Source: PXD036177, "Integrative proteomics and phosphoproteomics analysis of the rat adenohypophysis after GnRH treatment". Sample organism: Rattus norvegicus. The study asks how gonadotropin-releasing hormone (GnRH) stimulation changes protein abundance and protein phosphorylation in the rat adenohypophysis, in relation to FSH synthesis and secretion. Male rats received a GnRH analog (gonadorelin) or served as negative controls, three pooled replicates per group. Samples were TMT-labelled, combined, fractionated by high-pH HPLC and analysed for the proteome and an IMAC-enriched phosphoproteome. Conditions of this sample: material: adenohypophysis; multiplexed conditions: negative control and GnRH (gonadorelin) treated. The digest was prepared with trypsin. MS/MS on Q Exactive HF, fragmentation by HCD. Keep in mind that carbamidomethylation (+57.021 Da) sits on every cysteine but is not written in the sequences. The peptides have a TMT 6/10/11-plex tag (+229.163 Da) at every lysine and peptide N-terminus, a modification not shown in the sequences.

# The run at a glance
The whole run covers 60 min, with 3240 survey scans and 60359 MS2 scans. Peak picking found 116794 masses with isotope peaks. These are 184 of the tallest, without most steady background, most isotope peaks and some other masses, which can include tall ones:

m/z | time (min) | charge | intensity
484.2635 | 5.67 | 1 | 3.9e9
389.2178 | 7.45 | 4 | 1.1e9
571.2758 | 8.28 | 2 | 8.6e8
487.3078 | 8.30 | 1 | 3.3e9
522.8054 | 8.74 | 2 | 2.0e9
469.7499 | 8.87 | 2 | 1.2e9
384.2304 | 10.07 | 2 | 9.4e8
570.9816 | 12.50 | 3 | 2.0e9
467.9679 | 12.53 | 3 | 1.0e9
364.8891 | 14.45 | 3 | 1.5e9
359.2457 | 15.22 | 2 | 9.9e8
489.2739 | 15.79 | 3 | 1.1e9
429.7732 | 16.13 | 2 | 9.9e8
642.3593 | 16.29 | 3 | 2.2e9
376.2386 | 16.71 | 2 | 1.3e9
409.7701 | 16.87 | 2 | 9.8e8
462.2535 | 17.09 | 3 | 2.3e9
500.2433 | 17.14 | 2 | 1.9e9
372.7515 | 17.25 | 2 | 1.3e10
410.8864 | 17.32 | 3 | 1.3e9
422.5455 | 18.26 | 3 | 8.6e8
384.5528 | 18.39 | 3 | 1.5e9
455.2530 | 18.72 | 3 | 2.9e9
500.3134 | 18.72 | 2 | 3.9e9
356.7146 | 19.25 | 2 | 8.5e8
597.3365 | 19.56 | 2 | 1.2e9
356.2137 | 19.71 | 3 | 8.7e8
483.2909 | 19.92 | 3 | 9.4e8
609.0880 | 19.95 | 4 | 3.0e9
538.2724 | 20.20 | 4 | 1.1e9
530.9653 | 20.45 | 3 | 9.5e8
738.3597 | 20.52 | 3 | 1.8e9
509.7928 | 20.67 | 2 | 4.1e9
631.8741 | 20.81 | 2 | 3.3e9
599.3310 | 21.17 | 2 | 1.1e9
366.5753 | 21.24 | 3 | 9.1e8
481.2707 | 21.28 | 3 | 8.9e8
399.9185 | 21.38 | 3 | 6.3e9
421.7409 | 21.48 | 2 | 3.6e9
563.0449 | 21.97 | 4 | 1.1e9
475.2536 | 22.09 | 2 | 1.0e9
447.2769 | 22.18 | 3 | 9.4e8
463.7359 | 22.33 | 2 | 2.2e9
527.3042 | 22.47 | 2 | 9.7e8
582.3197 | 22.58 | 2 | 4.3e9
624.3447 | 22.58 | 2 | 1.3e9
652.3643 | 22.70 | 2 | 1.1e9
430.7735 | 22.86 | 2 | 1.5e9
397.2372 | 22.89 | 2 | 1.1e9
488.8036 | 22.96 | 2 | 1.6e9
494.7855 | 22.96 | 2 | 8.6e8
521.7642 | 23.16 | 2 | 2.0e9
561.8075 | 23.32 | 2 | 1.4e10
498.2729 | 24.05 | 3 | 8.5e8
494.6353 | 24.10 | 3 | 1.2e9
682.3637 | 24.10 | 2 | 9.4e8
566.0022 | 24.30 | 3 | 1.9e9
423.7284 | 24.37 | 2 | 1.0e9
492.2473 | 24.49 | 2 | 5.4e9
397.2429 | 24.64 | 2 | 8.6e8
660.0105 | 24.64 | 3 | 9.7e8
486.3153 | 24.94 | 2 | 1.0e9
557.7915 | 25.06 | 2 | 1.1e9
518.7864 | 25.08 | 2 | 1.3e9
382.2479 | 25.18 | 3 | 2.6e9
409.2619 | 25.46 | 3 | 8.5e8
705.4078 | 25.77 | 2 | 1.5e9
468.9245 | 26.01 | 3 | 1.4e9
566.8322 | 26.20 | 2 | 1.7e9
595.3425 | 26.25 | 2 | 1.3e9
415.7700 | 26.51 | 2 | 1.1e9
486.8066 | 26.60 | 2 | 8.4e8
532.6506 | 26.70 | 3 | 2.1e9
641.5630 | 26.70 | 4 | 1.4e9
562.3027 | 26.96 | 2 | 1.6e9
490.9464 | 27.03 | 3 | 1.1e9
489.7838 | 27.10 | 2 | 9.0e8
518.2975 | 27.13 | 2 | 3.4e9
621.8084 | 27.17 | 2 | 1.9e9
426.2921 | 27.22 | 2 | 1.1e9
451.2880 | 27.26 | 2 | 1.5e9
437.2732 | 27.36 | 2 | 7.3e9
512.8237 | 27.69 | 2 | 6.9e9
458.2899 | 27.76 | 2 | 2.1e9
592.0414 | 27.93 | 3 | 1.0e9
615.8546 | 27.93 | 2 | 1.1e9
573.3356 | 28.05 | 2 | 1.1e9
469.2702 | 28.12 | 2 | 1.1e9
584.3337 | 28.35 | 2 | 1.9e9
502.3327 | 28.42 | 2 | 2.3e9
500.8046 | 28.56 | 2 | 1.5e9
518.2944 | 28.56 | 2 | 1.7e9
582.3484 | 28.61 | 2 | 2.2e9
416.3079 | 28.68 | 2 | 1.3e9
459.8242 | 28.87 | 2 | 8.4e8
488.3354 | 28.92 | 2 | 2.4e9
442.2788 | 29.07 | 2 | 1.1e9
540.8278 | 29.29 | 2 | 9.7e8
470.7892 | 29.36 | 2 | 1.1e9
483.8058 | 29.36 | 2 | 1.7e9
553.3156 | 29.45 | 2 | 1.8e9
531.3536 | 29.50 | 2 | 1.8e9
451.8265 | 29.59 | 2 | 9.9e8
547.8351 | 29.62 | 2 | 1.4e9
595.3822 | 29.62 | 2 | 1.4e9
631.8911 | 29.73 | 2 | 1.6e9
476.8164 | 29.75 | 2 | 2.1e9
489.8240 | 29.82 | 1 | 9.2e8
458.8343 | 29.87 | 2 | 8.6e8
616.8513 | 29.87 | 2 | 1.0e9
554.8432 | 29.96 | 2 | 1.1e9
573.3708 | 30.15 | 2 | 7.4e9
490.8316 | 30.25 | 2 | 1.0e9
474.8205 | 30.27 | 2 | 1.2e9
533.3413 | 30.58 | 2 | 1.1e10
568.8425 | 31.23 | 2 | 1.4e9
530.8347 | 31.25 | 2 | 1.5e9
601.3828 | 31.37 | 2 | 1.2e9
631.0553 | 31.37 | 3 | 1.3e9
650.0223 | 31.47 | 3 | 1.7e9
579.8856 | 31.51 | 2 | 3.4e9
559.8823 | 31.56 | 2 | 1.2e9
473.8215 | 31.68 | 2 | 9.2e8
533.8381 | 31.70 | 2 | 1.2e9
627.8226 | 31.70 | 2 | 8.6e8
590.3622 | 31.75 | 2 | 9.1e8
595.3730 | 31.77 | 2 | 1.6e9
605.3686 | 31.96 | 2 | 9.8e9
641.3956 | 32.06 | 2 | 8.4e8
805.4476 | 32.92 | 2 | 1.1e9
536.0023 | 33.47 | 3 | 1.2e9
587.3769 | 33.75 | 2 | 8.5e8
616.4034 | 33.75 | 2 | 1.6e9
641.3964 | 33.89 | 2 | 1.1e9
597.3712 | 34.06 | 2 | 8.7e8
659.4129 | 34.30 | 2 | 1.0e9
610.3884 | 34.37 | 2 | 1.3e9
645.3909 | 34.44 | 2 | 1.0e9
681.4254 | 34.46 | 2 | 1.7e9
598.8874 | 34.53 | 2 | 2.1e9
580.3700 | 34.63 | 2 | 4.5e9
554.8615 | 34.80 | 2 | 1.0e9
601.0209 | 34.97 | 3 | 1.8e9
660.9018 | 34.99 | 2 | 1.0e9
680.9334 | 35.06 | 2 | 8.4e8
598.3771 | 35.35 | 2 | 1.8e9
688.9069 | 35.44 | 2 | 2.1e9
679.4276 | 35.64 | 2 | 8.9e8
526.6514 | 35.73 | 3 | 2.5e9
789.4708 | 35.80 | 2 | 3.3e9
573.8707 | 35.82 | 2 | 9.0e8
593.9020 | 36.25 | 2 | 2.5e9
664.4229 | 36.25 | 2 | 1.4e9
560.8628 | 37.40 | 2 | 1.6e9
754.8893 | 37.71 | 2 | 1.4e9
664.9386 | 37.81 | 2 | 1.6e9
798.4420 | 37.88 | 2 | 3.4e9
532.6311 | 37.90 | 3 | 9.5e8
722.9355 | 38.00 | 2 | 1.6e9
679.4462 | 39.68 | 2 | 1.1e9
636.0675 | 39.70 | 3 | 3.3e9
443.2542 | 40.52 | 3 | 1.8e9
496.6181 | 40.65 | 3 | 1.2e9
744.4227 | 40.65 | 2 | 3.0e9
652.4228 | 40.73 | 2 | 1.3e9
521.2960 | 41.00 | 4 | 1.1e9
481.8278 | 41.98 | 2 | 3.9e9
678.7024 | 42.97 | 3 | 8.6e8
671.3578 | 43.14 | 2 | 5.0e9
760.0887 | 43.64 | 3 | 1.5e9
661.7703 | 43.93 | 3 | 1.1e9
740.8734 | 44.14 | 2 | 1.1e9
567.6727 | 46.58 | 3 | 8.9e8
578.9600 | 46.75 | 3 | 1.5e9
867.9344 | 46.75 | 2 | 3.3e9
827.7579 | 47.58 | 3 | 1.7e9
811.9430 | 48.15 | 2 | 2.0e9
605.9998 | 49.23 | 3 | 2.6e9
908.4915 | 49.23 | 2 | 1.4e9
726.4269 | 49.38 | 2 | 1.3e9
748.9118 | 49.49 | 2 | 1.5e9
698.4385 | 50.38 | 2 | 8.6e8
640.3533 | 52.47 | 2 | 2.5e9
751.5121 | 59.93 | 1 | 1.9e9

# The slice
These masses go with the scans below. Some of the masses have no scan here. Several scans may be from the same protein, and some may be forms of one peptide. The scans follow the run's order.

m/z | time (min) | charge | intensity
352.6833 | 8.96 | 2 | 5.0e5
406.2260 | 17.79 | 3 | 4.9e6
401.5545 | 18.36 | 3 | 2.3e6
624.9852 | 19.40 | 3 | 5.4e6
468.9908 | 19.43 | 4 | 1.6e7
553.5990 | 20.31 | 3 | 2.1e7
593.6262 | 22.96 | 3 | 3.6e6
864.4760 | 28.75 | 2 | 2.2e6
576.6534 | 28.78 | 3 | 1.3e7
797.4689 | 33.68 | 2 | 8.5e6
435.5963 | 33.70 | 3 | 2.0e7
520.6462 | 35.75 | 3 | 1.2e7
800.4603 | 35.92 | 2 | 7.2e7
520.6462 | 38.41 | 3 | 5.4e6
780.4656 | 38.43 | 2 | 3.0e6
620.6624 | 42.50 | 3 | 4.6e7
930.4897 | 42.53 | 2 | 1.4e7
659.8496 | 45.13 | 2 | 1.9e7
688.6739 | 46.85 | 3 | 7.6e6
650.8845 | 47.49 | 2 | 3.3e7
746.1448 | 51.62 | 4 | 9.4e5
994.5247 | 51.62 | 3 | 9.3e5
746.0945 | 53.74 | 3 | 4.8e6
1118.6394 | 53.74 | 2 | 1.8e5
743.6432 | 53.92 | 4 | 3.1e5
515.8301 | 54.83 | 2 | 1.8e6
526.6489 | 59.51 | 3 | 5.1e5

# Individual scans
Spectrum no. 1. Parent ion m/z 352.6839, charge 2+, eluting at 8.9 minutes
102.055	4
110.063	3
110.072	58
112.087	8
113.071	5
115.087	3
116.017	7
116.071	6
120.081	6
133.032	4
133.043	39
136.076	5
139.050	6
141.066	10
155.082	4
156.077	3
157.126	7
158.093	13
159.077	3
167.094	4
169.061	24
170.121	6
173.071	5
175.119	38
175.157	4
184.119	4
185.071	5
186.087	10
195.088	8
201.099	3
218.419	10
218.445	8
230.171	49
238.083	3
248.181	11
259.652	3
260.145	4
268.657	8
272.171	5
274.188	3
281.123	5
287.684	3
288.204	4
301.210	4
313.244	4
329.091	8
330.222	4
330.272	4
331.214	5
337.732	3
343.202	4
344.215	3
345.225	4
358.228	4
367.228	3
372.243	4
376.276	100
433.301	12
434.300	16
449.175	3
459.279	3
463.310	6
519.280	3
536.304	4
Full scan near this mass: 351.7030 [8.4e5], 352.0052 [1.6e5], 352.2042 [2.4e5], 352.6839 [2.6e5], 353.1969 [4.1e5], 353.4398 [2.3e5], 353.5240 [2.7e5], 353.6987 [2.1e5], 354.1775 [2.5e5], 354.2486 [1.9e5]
Identified fragments: no ion series assigned
Peptide: not identified

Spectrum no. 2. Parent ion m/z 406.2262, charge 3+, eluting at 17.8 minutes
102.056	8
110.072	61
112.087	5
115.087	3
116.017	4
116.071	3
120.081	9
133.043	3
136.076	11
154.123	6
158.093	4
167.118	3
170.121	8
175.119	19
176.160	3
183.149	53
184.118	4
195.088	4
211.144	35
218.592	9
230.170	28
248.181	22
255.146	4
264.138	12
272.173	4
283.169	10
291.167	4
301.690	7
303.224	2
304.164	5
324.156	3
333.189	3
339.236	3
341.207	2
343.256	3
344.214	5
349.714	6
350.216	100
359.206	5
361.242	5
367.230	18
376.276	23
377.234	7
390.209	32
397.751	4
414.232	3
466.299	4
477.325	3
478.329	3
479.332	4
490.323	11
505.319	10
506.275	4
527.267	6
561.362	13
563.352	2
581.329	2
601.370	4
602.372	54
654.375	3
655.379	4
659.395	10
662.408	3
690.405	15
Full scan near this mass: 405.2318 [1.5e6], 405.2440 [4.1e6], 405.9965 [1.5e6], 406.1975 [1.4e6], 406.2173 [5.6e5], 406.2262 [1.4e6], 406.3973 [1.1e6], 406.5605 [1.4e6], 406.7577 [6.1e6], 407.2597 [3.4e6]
Identified fragments: 110.072 (immonium H) | 390.209 (y4) | 230.170 (intact tag) | 175.119 (y1) | 690.405 (b4) | 561.362 (b3) | 264.138 (y5 2+) | 490.323 (b2) | 120.081 (immonium F) | 102.056 (immonium E) | 377.234 (b1) | 527.267 (y5) | 112.087 (immonium R-NH3) | 158.093 (y1-NH3) | 662.408 (a4) | 333.189 (y3) | 414.232 (b5 2+)
Peptide: FIAEHGASR (99%)

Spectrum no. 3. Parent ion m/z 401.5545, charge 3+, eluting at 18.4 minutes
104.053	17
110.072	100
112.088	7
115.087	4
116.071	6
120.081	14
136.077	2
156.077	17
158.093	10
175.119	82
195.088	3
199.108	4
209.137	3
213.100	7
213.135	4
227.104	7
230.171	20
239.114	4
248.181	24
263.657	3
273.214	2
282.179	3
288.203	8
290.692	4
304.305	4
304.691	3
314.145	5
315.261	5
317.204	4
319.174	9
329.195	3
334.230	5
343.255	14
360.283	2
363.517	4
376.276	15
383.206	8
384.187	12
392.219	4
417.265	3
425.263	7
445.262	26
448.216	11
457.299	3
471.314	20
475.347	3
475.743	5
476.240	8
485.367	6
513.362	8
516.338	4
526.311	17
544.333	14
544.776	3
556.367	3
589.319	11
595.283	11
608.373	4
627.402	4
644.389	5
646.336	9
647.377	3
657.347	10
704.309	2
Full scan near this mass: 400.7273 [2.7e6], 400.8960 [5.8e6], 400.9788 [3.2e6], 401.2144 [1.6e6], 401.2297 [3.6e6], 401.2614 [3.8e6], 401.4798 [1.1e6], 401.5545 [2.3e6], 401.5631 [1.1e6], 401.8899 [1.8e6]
Identified fragments: 110.072 (immonium H) | 175.119 (y1) | 230.171 (intact tag) | 471.314 (b2) | 120.081 (immonium F) | 343.255 (b1) | 595.283 (y5) | 448.216 (y4) | 158.093 (y1-NH3) | 319.174 (y3) | 112.088 (immonium R-NH3) | 315.261 (a1) | 608.373 (b3) | 304.691 (b3 2+)
Peptide: LQHFESGR (99%)

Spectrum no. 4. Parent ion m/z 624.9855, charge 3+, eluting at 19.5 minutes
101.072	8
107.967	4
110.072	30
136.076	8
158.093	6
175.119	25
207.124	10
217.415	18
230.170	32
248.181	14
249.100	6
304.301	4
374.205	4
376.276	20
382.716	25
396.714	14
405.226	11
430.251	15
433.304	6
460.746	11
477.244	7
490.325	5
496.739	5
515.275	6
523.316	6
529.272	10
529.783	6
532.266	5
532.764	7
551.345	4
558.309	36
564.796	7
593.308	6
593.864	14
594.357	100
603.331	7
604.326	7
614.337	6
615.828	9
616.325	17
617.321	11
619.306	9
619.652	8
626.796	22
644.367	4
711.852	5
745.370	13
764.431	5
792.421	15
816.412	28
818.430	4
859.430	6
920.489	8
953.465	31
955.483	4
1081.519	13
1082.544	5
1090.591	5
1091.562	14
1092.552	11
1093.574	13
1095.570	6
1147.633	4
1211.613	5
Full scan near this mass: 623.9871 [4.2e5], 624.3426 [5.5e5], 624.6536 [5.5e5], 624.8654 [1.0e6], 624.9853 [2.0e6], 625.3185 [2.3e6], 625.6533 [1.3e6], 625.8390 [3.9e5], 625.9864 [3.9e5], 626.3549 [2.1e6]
Identified fragments: 558.309 (b3) | 230.170 (intact tag) | 953.465 (y7) | 110.072 (immonium H) | 816.412 (y6) | 175.119 (y1) | 792.421 (b5) | 430.251 (b2) | 396.714 (b5 2+) | 1081.519 (y8) | 745.370 (y5) | 460.746 (b6 2+) | 529.272 (b7 2+) | 619.306 (precursor-NH3 3+) | 136.076 (immonium Y) | 920.489 (b6) | 101.072 (immonium Q) | 564.796 (b8 2+) | 477.244 (y7 2+) | 614.337 (y4) | 158.093 (y1-NH3) | 764.431 (a5) | 711.852 (b10 2+)
Peptide: AEQPHQHAMYYLR (99%)

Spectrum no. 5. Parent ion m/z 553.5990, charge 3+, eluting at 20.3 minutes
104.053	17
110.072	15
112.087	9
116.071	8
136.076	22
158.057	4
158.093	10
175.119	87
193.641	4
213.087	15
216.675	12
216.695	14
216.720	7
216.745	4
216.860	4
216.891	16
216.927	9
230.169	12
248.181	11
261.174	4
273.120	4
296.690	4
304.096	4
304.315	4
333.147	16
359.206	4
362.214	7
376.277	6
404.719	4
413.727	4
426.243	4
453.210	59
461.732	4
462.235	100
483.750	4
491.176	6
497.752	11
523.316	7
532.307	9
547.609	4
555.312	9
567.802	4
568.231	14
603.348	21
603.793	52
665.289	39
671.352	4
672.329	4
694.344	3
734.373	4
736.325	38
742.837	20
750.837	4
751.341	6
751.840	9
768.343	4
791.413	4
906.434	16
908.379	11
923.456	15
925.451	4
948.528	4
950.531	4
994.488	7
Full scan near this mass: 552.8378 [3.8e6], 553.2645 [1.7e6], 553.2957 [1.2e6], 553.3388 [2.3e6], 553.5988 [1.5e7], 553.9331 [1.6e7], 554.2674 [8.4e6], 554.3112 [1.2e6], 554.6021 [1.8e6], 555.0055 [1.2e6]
Identified fragments: 462.235 (b6 2+) | 175.119 (y1) | 453.210 (y3) | 603.793 (b9 2+) | 665.289 (y5) | 736.325 (y6) | 136.076 (immonium Y) | 603.348 (b3-NH3) | 742.837 (b11 2+) | 104.053 (immonium M) | 906.434 (b6-NH3) | 333.147 (y5 2+) | 213.087 (internal-PD) | 923.456 (b6) | 568.231 (y4) | 230.169 (intact tag) | 497.752 (b7 2+) | 908.379 (y8) | 158.093 (y1-NH3) | 112.087 (immonium R-NH3) | 532.307 (b2-NH3) | 994.488 (b7) | 491.176 (internal-PDYD) | 304.096 (internal-MGD) | 273.120 (y2-NH3) | 791.413 (b5-NH3) | 193.641 (b1 2+) | 404.719 (b5 2+)
Peptide: RYAMGDAPDYDR (99%)

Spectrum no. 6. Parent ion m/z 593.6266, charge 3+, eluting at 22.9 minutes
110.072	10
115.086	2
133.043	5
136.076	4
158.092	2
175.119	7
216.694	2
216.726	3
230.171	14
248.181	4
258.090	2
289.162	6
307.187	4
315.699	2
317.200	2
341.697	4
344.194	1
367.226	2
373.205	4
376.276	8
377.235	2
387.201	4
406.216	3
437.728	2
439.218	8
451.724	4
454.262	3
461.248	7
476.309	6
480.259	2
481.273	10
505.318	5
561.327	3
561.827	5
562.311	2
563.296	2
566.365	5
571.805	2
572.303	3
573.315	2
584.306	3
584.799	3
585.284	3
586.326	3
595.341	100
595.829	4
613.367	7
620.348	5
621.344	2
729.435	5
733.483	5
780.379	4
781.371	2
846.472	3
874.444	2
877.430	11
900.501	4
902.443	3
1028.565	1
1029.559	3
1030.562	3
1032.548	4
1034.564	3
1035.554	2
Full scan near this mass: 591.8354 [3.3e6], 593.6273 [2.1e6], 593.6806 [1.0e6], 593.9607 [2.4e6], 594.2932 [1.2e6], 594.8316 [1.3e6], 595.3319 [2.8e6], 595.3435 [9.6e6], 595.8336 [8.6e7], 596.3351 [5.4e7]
Identified fragments: 230.171 (intact tag) | 877.430 (y5) | 110.072 (immonium H) | 376.276 (y1) | 439.218 (y5 2+) | 613.367 (b3) | 476.309 (b2) | 133.043 (immonium C(cam)) | 505.318 (y2) | 620.348 (y3) | 780.379 (y4) | 387.201 (b4 2+) | 307.187 (b3 2+) | 451.724 (b5 2+) | 902.443 (b5) | 377.235 (b1) | 874.444 (a5)
Peptide: FVHCEPCDEK (99%)

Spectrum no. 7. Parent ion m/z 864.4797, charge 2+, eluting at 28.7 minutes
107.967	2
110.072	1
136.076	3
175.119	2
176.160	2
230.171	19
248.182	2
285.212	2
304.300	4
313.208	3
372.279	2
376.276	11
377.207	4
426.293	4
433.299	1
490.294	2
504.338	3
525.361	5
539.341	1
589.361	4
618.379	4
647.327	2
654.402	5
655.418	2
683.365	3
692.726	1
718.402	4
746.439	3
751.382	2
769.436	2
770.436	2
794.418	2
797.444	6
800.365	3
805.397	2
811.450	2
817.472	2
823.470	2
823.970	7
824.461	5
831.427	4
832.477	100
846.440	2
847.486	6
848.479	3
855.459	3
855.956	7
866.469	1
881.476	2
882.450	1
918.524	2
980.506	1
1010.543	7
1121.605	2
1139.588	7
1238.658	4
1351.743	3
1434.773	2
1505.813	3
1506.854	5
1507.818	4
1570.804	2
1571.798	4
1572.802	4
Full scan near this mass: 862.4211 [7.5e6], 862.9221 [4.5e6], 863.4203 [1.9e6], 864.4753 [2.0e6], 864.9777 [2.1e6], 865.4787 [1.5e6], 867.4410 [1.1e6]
Identified fragments: 832.477 (precursor-CH4SO 2+) | 230.171 (intact tag) | 376.276 (y1) | 1010.543 (y6) | 1139.588 (y7) | 855.956 (precursor-NH3 2+) | 847.486 (y5) | 525.361 (b3-CH4SO) | 654.402 (b4-CH4SO) | 377.207 (b1) | 1238.658 (y8) | 426.293 (b2-CH4SO) | 718.402 (b4) | 618.379 (y3) | 589.361 (b3) | 746.439 (y4) | 855.459 (precursor-H2O 2+) | 504.338 (y2) | 1351.743 (y9) | 136.076 (immonium Y) | 817.472 (b5-CH4SO) | 490.294 (b2) | 881.476 (b5)
Peptide: M(+15.99)LVEYTQNQK (99%)

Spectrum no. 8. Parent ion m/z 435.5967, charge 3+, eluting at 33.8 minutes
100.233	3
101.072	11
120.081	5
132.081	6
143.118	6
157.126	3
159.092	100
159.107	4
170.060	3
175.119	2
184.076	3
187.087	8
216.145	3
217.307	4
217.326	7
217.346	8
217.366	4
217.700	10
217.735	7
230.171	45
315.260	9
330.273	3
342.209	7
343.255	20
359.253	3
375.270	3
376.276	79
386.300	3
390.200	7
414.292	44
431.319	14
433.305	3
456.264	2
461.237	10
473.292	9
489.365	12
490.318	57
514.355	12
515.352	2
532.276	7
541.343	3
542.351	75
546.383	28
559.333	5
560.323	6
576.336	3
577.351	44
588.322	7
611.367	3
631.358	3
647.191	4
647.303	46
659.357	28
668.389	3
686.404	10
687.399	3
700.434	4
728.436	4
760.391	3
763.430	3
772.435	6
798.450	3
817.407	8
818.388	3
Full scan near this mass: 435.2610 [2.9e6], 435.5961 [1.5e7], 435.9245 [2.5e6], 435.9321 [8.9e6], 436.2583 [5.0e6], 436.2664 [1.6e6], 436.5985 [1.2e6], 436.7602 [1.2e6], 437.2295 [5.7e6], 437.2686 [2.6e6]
Identified fragments: 159.092 (immonium W) | 376.276 (y1) | 542.351 (b3) | 490.318 (y2) | 230.171 (intact tag) | 577.351 (y3) | 414.292 (b2) | 343.255 (b1) | 514.355 (a3) | 101.072 (immonium Q) | 473.292 (y2-NH3) | 315.260 (a1) | 560.323 (y3-NH3) | 728.436 (b4) | 700.434 (a4) | 763.430 (y4) | 386.300 (a2) | 359.253 (y1-NH3)
Peptide: LAQWSNK (98%)

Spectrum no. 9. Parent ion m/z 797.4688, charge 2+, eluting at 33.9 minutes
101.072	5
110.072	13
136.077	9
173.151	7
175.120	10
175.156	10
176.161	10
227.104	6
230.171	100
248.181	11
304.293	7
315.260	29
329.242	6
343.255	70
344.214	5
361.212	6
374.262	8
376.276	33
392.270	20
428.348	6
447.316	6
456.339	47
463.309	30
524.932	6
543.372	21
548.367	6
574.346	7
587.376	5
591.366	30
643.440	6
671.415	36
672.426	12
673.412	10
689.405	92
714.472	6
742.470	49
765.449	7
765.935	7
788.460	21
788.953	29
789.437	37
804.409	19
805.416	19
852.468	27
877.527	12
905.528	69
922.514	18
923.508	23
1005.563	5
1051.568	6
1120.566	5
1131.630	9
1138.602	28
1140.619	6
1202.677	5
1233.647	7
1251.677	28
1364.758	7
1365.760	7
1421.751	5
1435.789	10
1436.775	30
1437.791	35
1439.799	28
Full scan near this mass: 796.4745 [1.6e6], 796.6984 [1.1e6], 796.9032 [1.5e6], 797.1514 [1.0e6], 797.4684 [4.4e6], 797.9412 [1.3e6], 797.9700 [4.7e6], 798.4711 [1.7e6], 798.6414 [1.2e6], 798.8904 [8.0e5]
Identified fragments: no ion series assigned
Peptide: none found

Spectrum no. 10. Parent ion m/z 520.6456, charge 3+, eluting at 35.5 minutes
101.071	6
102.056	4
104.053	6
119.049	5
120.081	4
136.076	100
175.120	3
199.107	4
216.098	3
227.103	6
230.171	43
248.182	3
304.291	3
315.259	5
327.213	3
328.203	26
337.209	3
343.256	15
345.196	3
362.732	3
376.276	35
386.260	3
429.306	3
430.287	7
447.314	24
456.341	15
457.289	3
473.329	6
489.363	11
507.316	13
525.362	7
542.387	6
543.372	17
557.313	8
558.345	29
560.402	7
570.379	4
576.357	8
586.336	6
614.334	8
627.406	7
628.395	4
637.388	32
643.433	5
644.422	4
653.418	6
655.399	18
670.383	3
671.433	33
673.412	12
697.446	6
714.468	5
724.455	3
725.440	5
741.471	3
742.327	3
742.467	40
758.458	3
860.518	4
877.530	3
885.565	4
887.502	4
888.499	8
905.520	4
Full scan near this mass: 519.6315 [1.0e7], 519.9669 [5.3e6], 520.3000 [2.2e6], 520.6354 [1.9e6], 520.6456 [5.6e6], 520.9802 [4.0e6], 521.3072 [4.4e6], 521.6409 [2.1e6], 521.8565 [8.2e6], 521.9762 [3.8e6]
Identified fragments: no ion series assigned
Peptide: not identified

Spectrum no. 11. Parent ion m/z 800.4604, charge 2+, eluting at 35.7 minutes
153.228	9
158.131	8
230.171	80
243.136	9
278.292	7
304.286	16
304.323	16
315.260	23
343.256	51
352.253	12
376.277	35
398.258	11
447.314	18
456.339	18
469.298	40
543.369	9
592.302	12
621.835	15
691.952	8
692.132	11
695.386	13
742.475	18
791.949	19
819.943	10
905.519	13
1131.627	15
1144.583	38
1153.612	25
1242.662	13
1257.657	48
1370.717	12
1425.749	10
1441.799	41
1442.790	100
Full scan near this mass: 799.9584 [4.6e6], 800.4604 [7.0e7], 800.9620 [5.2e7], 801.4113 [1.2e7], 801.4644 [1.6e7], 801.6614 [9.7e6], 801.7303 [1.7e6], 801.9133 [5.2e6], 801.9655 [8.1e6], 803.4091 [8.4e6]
Identified fragments: 230.171 (intact tag) | 343.256 (b1) | 1257.657 (y9) | 1144.583 (y8) | 376.277 (y1) | 1153.612 (b8) | 315.260 (a1) | 791.949 (precursor-NH3 2+) | 456.339 (b2) | 742.475 (b5) | 447.314 (y2) | 905.519 (b6) | 695.386 (y4) | 543.369 (b3)
Peptide: IISQAYPEAK and a sodium ion in place of a proton (+21.982 Da), position not fixed by the fragments (90%)

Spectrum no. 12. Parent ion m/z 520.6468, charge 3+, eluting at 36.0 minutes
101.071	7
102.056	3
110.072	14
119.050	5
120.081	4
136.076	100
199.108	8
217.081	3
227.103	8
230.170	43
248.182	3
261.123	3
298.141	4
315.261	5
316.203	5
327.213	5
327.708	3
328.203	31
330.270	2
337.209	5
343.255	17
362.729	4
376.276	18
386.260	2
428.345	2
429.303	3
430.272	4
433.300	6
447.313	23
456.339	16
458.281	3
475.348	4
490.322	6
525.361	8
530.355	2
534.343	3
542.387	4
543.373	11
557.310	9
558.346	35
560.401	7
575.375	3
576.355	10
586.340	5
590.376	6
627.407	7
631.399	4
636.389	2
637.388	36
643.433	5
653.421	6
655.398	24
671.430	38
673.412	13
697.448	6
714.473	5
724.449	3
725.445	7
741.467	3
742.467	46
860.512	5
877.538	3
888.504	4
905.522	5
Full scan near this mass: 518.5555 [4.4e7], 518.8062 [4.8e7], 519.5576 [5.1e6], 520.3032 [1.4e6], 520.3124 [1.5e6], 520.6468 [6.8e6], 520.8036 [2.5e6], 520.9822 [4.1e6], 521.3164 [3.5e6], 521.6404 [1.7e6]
Identified fragments: no ion series assigned
Peptide: unidentified

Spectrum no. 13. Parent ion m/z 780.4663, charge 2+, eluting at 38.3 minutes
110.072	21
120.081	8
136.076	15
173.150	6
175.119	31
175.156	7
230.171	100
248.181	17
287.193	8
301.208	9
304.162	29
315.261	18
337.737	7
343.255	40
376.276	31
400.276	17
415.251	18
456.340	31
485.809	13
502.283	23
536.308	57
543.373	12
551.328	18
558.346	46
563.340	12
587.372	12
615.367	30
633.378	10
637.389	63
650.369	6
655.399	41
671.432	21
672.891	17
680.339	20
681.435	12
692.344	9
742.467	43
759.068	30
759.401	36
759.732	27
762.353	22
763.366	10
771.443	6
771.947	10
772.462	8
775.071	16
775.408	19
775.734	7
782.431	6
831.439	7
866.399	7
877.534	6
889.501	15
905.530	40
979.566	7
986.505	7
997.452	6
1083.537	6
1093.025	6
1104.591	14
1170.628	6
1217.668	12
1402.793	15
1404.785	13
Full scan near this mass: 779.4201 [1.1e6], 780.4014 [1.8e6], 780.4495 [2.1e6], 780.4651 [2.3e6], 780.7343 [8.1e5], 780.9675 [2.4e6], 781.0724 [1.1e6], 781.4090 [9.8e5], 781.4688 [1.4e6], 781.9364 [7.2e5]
Compared with scan 11, this peptide measures about 39.99 Da lighter. Shared peaks include scan 11's b1, b2, b3, b5, b6 and y1. Shifted by that mass: that scan's y4 to 655.399, y8 to 1104.591, y9 to 1217.668.
Identified fragments: 230.171 (intact tag) | 637.389 (y4-H2O) | 558.346 (y3) | 742.467 (b5) | 655.399 (y4) | 343.255 (b1) | 905.530 (b6) | 376.276 (y1) | 456.340 (b2) | 671.432 (b4) | 315.261 (a1) | 889.501 (y6) | 136.076 (immonium Y) | 1104.591 (y8) | 543.373 (b3) | 1217.668 (y9) | 771.947 (precursor-NH3 2+) | 877.534 (a6)
Peptide: IISQAYPE(-18.01)AK (85%)

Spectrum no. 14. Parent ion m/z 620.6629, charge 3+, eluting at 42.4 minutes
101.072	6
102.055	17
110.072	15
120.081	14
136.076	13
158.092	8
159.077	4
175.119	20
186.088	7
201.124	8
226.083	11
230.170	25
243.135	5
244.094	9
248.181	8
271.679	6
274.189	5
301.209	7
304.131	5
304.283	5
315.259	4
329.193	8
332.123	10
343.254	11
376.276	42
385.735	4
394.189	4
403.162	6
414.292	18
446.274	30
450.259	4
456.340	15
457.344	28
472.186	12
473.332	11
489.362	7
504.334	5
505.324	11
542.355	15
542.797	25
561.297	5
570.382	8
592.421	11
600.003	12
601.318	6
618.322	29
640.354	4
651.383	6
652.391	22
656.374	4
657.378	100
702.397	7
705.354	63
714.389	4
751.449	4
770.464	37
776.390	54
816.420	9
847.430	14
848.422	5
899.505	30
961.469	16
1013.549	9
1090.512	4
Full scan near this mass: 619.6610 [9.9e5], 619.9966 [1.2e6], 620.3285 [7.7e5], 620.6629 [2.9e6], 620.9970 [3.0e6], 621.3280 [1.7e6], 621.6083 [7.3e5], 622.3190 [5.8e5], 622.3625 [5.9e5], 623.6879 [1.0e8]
Identified fragments: 657.378 (b4) | 705.354 (y7) | 776.390 (y8) | 770.464 (b5) | 899.505 (b6) | 446.274 (y4) | 618.322 (y6) | 230.170 (intact tag) | 175.119 (y1) | 414.292 (b2) | 102.055 (immonium E) | 961.469 (y10) | 542.355 (b3) | 847.430 (y9) | 1013.549 (b7) | 244.094 (internal-QD) | 158.092 (y1-NH3) | 201.124 (internal-TV) | 186.088 (internal-NA) | 301.209 (b1) | 101.072 (immonium Q) | 561.297 (y5) | 274.189 (y2) | 243.135 (internal-LE) | 640.354 (b4-NH3) | 1090.512 (y11) | 159.077 (internal-AS)
Peptide: ALQDLENAASGDATVR (99%)

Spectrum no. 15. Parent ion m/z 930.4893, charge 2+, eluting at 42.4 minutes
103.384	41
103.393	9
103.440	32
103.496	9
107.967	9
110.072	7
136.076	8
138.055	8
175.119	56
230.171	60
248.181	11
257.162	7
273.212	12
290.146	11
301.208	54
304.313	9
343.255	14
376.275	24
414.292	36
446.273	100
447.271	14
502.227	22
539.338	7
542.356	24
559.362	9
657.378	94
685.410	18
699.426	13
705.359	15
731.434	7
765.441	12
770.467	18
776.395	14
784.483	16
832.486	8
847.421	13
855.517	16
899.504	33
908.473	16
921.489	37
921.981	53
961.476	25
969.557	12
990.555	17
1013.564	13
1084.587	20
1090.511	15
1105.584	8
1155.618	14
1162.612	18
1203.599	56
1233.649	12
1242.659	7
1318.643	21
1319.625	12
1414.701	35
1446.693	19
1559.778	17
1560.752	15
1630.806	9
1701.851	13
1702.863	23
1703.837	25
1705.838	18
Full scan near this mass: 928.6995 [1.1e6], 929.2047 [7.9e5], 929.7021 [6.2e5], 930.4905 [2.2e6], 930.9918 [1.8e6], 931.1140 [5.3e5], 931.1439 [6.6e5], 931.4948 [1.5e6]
The same neutral mass as scan 14, at another charge and at about the same time. Recurring here: that scan's b7, y1, y4, y7, y8, y9, y10 and y11.
Identified fragments: 446.273 (y4) | 657.378 (b4) | 230.171 (intact tag) | 175.119 (y1) | 1203.599 (y12) | 301.208 (b1) | 921.981 (precursor-NH3 2+) | 921.489 (precursor-H2O 2+) | 414.292 (b2) | 1414.701 (b12) | 899.504 (b6) | 961.476 (y10) | 542.356 (b3) | 1318.643 (y13) | 1084.587 (b8) | 1446.693 (y14) | 770.467 (b5) | 1559.778 (y15) | 705.359 (y7) | 1090.511 (y11) | 1155.618 (b9) | 776.395 (y8) | 1013.564 (b7) | 847.421 (y9) | 273.212 (a1) | 257.162 (y2-NH3) | 1242.659 (b10)
Peptide: ALQDLENAASGDATVR (99%)

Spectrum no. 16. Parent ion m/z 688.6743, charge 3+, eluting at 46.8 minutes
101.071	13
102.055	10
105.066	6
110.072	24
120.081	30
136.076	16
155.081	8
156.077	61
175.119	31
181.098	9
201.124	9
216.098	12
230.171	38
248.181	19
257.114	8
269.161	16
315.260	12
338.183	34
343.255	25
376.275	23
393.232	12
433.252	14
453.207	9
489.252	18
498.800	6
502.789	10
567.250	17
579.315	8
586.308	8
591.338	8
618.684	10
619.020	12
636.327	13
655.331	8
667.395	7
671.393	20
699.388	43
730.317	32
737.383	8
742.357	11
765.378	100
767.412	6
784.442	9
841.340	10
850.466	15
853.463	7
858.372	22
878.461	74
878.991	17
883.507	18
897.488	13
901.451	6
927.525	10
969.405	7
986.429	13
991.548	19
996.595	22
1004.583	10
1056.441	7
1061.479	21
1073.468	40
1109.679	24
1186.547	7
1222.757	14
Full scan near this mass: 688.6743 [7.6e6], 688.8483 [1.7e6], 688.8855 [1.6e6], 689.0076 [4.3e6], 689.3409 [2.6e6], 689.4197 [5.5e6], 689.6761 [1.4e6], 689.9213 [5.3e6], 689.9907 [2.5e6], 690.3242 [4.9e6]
Identified fragments: 765.378 (b4) | 878.461 (b5) | 1073.468 (y8) | 230.171 (intact tag) | 730.317 (y5) | 175.119 (y1) | 858.372 (y6) | 991.548 (b6) | 567.250 (y4) | 136.076 (immonium Y) | 850.466 (a5) | 101.071 (immonium Q) | 986.429 (y7) | 636.327 (b3) | 393.232 (b1) | 102.055 (immonium E) | 841.340 (y6-NH3) | 453.207 (y3) | 737.383 (a4) | 579.315 (b2) | 969.405 (y7-NH3) | 1056.441 (y8-NH3) | 1186.547 (y9)
Peptide: YWGEIISQQYNYDR (99%)

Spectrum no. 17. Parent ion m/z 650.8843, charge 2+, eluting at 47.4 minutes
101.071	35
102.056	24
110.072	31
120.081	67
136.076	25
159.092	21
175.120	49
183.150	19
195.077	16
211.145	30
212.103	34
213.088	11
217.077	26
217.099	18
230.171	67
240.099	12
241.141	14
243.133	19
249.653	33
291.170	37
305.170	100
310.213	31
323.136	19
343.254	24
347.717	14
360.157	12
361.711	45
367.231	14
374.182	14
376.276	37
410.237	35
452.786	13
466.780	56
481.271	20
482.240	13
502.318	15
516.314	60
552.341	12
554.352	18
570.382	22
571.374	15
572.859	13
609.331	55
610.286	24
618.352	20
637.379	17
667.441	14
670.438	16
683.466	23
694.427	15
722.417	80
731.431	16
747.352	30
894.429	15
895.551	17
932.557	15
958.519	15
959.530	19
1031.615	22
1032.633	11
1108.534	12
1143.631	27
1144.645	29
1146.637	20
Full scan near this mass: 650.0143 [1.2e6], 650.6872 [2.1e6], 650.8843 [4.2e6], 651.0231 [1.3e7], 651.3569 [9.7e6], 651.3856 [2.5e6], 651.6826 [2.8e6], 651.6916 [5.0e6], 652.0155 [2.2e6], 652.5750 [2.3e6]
Identified fragments: 230.171 (intact tag) | 175.120 (y1) | 101.071 (immonium Q) | 102.056 (immonium E) | 343.254 (b1) | 683.466 (b4) | 570.382 (b3) | 159.092 (immonium W) | 958.519 (y7)
Peptide: LLNIWQER (90%)

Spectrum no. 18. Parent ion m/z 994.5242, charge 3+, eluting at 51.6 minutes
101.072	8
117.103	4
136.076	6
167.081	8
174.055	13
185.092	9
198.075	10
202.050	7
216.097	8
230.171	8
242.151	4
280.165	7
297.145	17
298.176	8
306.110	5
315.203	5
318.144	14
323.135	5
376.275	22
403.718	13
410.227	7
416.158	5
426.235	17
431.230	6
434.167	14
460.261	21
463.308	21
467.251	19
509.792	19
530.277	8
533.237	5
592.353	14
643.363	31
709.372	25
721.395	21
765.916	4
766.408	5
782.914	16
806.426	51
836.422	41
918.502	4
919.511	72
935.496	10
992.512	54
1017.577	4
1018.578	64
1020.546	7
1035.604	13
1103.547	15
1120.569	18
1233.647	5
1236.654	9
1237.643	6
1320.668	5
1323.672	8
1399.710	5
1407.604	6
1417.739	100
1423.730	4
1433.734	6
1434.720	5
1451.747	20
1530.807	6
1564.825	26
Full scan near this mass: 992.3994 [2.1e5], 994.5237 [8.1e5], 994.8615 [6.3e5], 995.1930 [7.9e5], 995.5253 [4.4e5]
Identified fragments: 1417.739 (y11) | 919.511 (b6) | 1018.578 (b7) | 992.512 (y7) | 806.426 (b5) | 836.422 (y5) | 643.363 (b4) | 1564.825 (b11) | 709.372 (y11 2+) | 376.275 (y1) | 721.395 (y4) | 463.308 (y2) | 1451.747 (b10) | 1120.569 (y8) | 426.235 (internal-SQLP) | 1103.547 (y8-NH3) | 318.144 (internal-VW(+31.99)) | 434.167 (internal-W(+31.99)SQ) | 592.353 (y3) | 935.496 (y6) | 1236.654 (b8) | 185.092 (internal-PS) | 230.171 (intact tag) | 101.072 (immonium Q) | 1323.672 (b9) | 216.097 (internal-SQ) | 298.176 (internal-LPS) | 167.081 (internal-PS-H2O) | 530.277 (b3) | 280.165 (internal-LPS-H2O) | 136.076 (immonium Y) | 1433.734 (b10-H2O) | 431.230 (internal-LVW(+31.99)) | 306.110 (internal-W(+31.99)S) | 1233.647 (y9) | 416.158 (internal-W(+31.99)SQ-H2O) | 533.237 (internal-VW(+31.99)SQ) | 1434.720 (b10-NH3) | 765.916 (y12 2+) | 242.151 (internal-QL)
Peptide: GNEIYLVW(+31.99)SQLPSLQGVDEESK (90%)

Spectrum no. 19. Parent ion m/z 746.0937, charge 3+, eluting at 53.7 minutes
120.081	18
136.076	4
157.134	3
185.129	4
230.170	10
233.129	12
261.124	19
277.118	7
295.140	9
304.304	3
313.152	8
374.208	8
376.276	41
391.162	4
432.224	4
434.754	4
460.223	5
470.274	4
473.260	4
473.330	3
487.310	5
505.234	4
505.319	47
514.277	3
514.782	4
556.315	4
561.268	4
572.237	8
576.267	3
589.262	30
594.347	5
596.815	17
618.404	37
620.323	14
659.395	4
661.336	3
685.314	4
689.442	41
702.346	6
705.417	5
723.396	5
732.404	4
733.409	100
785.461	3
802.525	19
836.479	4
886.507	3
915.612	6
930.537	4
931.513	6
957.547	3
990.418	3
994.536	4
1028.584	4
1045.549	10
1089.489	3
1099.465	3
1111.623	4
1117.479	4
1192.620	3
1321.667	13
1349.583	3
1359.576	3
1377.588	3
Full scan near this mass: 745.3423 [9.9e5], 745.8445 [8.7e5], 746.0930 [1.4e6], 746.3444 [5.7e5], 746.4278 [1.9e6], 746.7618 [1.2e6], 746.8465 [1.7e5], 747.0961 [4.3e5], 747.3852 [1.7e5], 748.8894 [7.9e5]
Identified fragments: 733.409 (b4) | 505.319 (y2) | 376.276 (y1) | 689.442 (y4) | 618.404 (y3) | 589.262 (internal-PTNFE) | 802.525 (y5) | 120.081 (immonium F) | 620.323 (b3) | 1321.667 (b9) | 1045.549 (b7) | 230.170 (intact tag) | 295.140 (internal-PTN-H2O) | 313.152 (internal-PTN) | 277.118 (internal-EF) | 915.612 (y6) | 931.513 (b6) | 702.346 (internal-PTNFEI) | 705.417 (a4) | 487.310 (y2-H2O) | 460.223 (internal-PTNF) | 473.260 (b2) | 185.129 (internal-LA) | 391.162 (internal-NFE) | 1192.620 (b8) | 157.134 (internal-LA-CO)
Peptide: NEFIPTNFEILALEK (99%)

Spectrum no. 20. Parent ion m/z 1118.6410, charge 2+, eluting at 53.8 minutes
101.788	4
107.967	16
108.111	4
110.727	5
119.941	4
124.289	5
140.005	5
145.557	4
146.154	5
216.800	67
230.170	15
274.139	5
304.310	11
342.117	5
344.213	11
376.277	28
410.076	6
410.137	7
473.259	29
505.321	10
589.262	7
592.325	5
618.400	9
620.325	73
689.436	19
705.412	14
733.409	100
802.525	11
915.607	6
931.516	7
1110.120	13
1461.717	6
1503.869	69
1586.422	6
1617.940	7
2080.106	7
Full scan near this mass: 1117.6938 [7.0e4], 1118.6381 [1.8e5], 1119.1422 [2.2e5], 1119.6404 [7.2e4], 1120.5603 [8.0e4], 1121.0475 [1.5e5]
Same neutral mass as scan 19, in a different charge state and at about the same time. Recurring here: scan 19's b4, b6, y1, y2, y3, y4, y5 and y6.
Identified fragments: 733.409 (b4) | 620.325 (b3) | 1503.869 (y11) | 473.259 (b2) | 376.277 (y1) | 689.436 (y4) | 230.170 (intact tag) | 705.412 (a4) | 1110.120 (precursor-NH3 2+) | 802.525 (y5) | 344.213 (b1) | 505.321 (y2) | 618.400 (y3) | 589.262 (internal-PTNFE) | 931.516 (b6) | 915.607 (y6) | 592.325 (a3)
Peptide: NEFIPTNFEILALEK (99%)

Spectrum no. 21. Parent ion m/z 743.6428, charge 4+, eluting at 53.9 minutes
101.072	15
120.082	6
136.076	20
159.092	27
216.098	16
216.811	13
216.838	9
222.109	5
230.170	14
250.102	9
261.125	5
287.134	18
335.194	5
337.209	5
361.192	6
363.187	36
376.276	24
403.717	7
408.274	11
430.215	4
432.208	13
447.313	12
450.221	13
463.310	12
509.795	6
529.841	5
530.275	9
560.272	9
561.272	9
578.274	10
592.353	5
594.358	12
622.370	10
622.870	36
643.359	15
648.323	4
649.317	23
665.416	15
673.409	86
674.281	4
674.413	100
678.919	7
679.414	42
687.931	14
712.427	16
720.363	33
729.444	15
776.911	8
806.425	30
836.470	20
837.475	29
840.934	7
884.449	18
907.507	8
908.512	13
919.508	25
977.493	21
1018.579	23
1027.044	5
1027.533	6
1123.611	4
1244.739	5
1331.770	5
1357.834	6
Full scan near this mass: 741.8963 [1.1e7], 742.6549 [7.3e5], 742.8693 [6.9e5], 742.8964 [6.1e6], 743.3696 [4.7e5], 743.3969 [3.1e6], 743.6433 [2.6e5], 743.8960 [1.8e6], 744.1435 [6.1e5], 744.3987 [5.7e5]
Relative to scan 18, the neutral mass is about 10.01 Da lighter. Shared peaks include scan 18's b3, b4, b5, b6, b7, y1, y2 and y3.
Identified fragments: 720.363 (y11 2+) | 806.425 (b5) | 159.092 (immonium W) | 919.508 (b6) | 376.276 (y1) | 1018.579 (b7) | 977.493 (y15 2+) | 136.076 (immonium Y) | 884.449 (y14 2+) | 101.072 (immonium Q) | 643.359 (b4) | 230.170 (intact tag) | 463.310 (y2) | 530.275 (b3) | 776.911 (y12 2+) | 840.934 (y13 2+) | 592.353 (y3)
Peptide: GNEIYLVWSQLPSLQGVDEESK and a sodium ion in place of a proton (+21.982 Da), position not fixed by the fragments (90%)

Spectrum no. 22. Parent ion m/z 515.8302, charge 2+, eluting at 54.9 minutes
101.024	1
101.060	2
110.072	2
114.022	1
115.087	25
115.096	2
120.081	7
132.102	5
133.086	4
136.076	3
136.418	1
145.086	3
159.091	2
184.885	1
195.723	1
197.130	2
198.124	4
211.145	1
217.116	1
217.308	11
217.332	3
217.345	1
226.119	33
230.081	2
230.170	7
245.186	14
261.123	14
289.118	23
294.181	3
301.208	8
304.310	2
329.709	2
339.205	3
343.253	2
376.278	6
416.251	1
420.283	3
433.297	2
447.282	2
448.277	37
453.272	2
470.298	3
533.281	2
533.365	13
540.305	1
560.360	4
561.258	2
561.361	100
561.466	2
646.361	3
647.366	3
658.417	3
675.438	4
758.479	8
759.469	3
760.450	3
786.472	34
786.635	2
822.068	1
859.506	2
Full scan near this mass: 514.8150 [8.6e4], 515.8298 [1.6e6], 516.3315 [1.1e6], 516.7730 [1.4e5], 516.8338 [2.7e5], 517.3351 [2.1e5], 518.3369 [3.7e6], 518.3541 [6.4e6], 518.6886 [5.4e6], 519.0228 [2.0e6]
Identified fragments: 561.361 (b3) | 448.277 (b2) | 786.472 (b5) | 226.119 (internal-PQ) | 245.186 (y2) | 533.365 (a3) | 301.208 (b1) | 758.479 (a5) | 230.170 (intact tag) | 120.081 (immonium F) | 132.102 (y1) | 198.124 (internal-PQ-CO) | 420.283 (a2) | 470.298 (y4) | 339.205 (internal-IPQ) | 658.417 (b4) | 453.272 (y4-NH3) | 211.145 (internal-IP)
Peptide: AFIPQLL (98%)

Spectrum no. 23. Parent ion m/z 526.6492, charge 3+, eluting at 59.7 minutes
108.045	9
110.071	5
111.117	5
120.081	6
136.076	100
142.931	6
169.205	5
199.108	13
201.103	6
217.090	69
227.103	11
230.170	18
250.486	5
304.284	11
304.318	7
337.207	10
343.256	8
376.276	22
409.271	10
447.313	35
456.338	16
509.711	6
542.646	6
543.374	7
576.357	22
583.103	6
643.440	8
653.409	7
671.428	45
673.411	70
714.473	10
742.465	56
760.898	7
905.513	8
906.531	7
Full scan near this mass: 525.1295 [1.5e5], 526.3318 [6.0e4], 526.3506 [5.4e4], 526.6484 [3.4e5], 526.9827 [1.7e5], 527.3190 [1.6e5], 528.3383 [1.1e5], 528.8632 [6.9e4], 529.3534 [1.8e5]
Compared with scan 13, this peptide measures about 18.01 Da heavier. Recurring here: scan 13's b1, b2, b3, b4, b5 and y1. Moved by the same mass: scan 13's y3 to 576.357, y4 to 673.411.
Identified fragments: 136.076 (immonium Y) | 673.411 (y4) | 742.465 (b5) | 671.428 (b4) | 447.313 (y2) | 576.357 (y3) | 376.276 (y1) | 230.170 (intact tag) | 456.338 (b2) | 199.108 (internal-PE-CO) | 227.103 (internal-PE) | 714.473 (a5) | 337.207 (y4 2+) | 343.256 (b1) | 653.409 (b4-H2O) | 543.374 (b3)
Peptide: IISQAYPEAK (99%)

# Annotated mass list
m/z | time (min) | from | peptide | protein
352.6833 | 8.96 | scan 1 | unknown | -
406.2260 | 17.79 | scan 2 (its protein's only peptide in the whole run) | FIAEHGASR | Tep1 (rests on one peptide)
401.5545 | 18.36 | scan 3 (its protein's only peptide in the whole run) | LQHFESGR | Zmynd10 (rests on one peptide)
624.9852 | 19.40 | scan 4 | AEQPHQHAMYYLR | Ide
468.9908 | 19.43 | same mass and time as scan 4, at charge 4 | AEQPHQHAMYYLR | Ide
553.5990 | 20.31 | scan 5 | RYAMGDAPDYDR | Gstm1
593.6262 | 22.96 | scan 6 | FVHCEPCDEK | Igfbp5
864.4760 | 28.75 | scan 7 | M(+15.99)LVEYTQNQK | Rprd1b
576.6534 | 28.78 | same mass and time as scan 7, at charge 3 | M(+15.99)LVEYTQNQK | Rprd1b
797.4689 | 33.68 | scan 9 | unknown | -
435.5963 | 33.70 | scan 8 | LAQWSNK | Gstm1
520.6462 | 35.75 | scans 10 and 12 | unknown | -
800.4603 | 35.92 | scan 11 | IISQAYPEAK with a sodium ion in place of a proton (+21.982 Da); the site is not settled | Prl
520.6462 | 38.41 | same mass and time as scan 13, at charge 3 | IISQAYPE(-18.01)AK | Prl
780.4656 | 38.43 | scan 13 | IISQAYPE(-18.01)AK | Prl
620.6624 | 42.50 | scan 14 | ALQDLENAASGDATVR | Rprd1b
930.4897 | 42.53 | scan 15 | ALQDLENAASGDATVR | Rprd1b
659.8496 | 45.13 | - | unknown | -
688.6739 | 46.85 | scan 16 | YWGEIISQQYNYDR | Ide
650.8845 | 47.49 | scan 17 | LLNIWQER | Rprd1b
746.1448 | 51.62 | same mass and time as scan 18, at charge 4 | GNEIYLVW(+31.99)SQLPSLQGVDEESK | Prl
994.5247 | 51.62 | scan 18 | GNEIYLVW(+31.99)SQLPSLQGVDEESK | Prl
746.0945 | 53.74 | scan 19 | NEFIPTNFEILALEK | Ide
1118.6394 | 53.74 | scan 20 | NEFIPTNFEILALEK | Ide
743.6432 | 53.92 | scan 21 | GNEIYLVWSQLPSLQGVDEESK with a sodium ion in place of a proton (+21.982 Da); the site is not settled | Prl
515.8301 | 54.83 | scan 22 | AFIPQLL | Ide
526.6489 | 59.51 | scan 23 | IISQAYPEAK | Prl

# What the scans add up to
- Scans 4, 16, 19, 20 and 22: 4 peptides of Insulin-degrading enzyme (Ide, P35559). These scans cover residues 528-542, 675-687, 714-720 and 907-920 of its 1019 residues.
- Scans 5 and 8: 2 peptides of Glutathione S-transferase Mu 1 (Gstm1, P04905). These scans cover residues 32-43 and 212-218 of its 218 residues.
- Scans 7, 14, 15 and 17: 3 peptides of Regulation of nuclear pre-mRNA domain-containing protein (Rprd1b, B5DEK0). These scans cover residues 107-114, 183-198 and 257-266 of its 326 residues.
- Scans 11, 13, 18, 21 and 23: 2 peptides of Prolactin (Prl, P01237). These scans cover residues 160-191 of its 226 residues.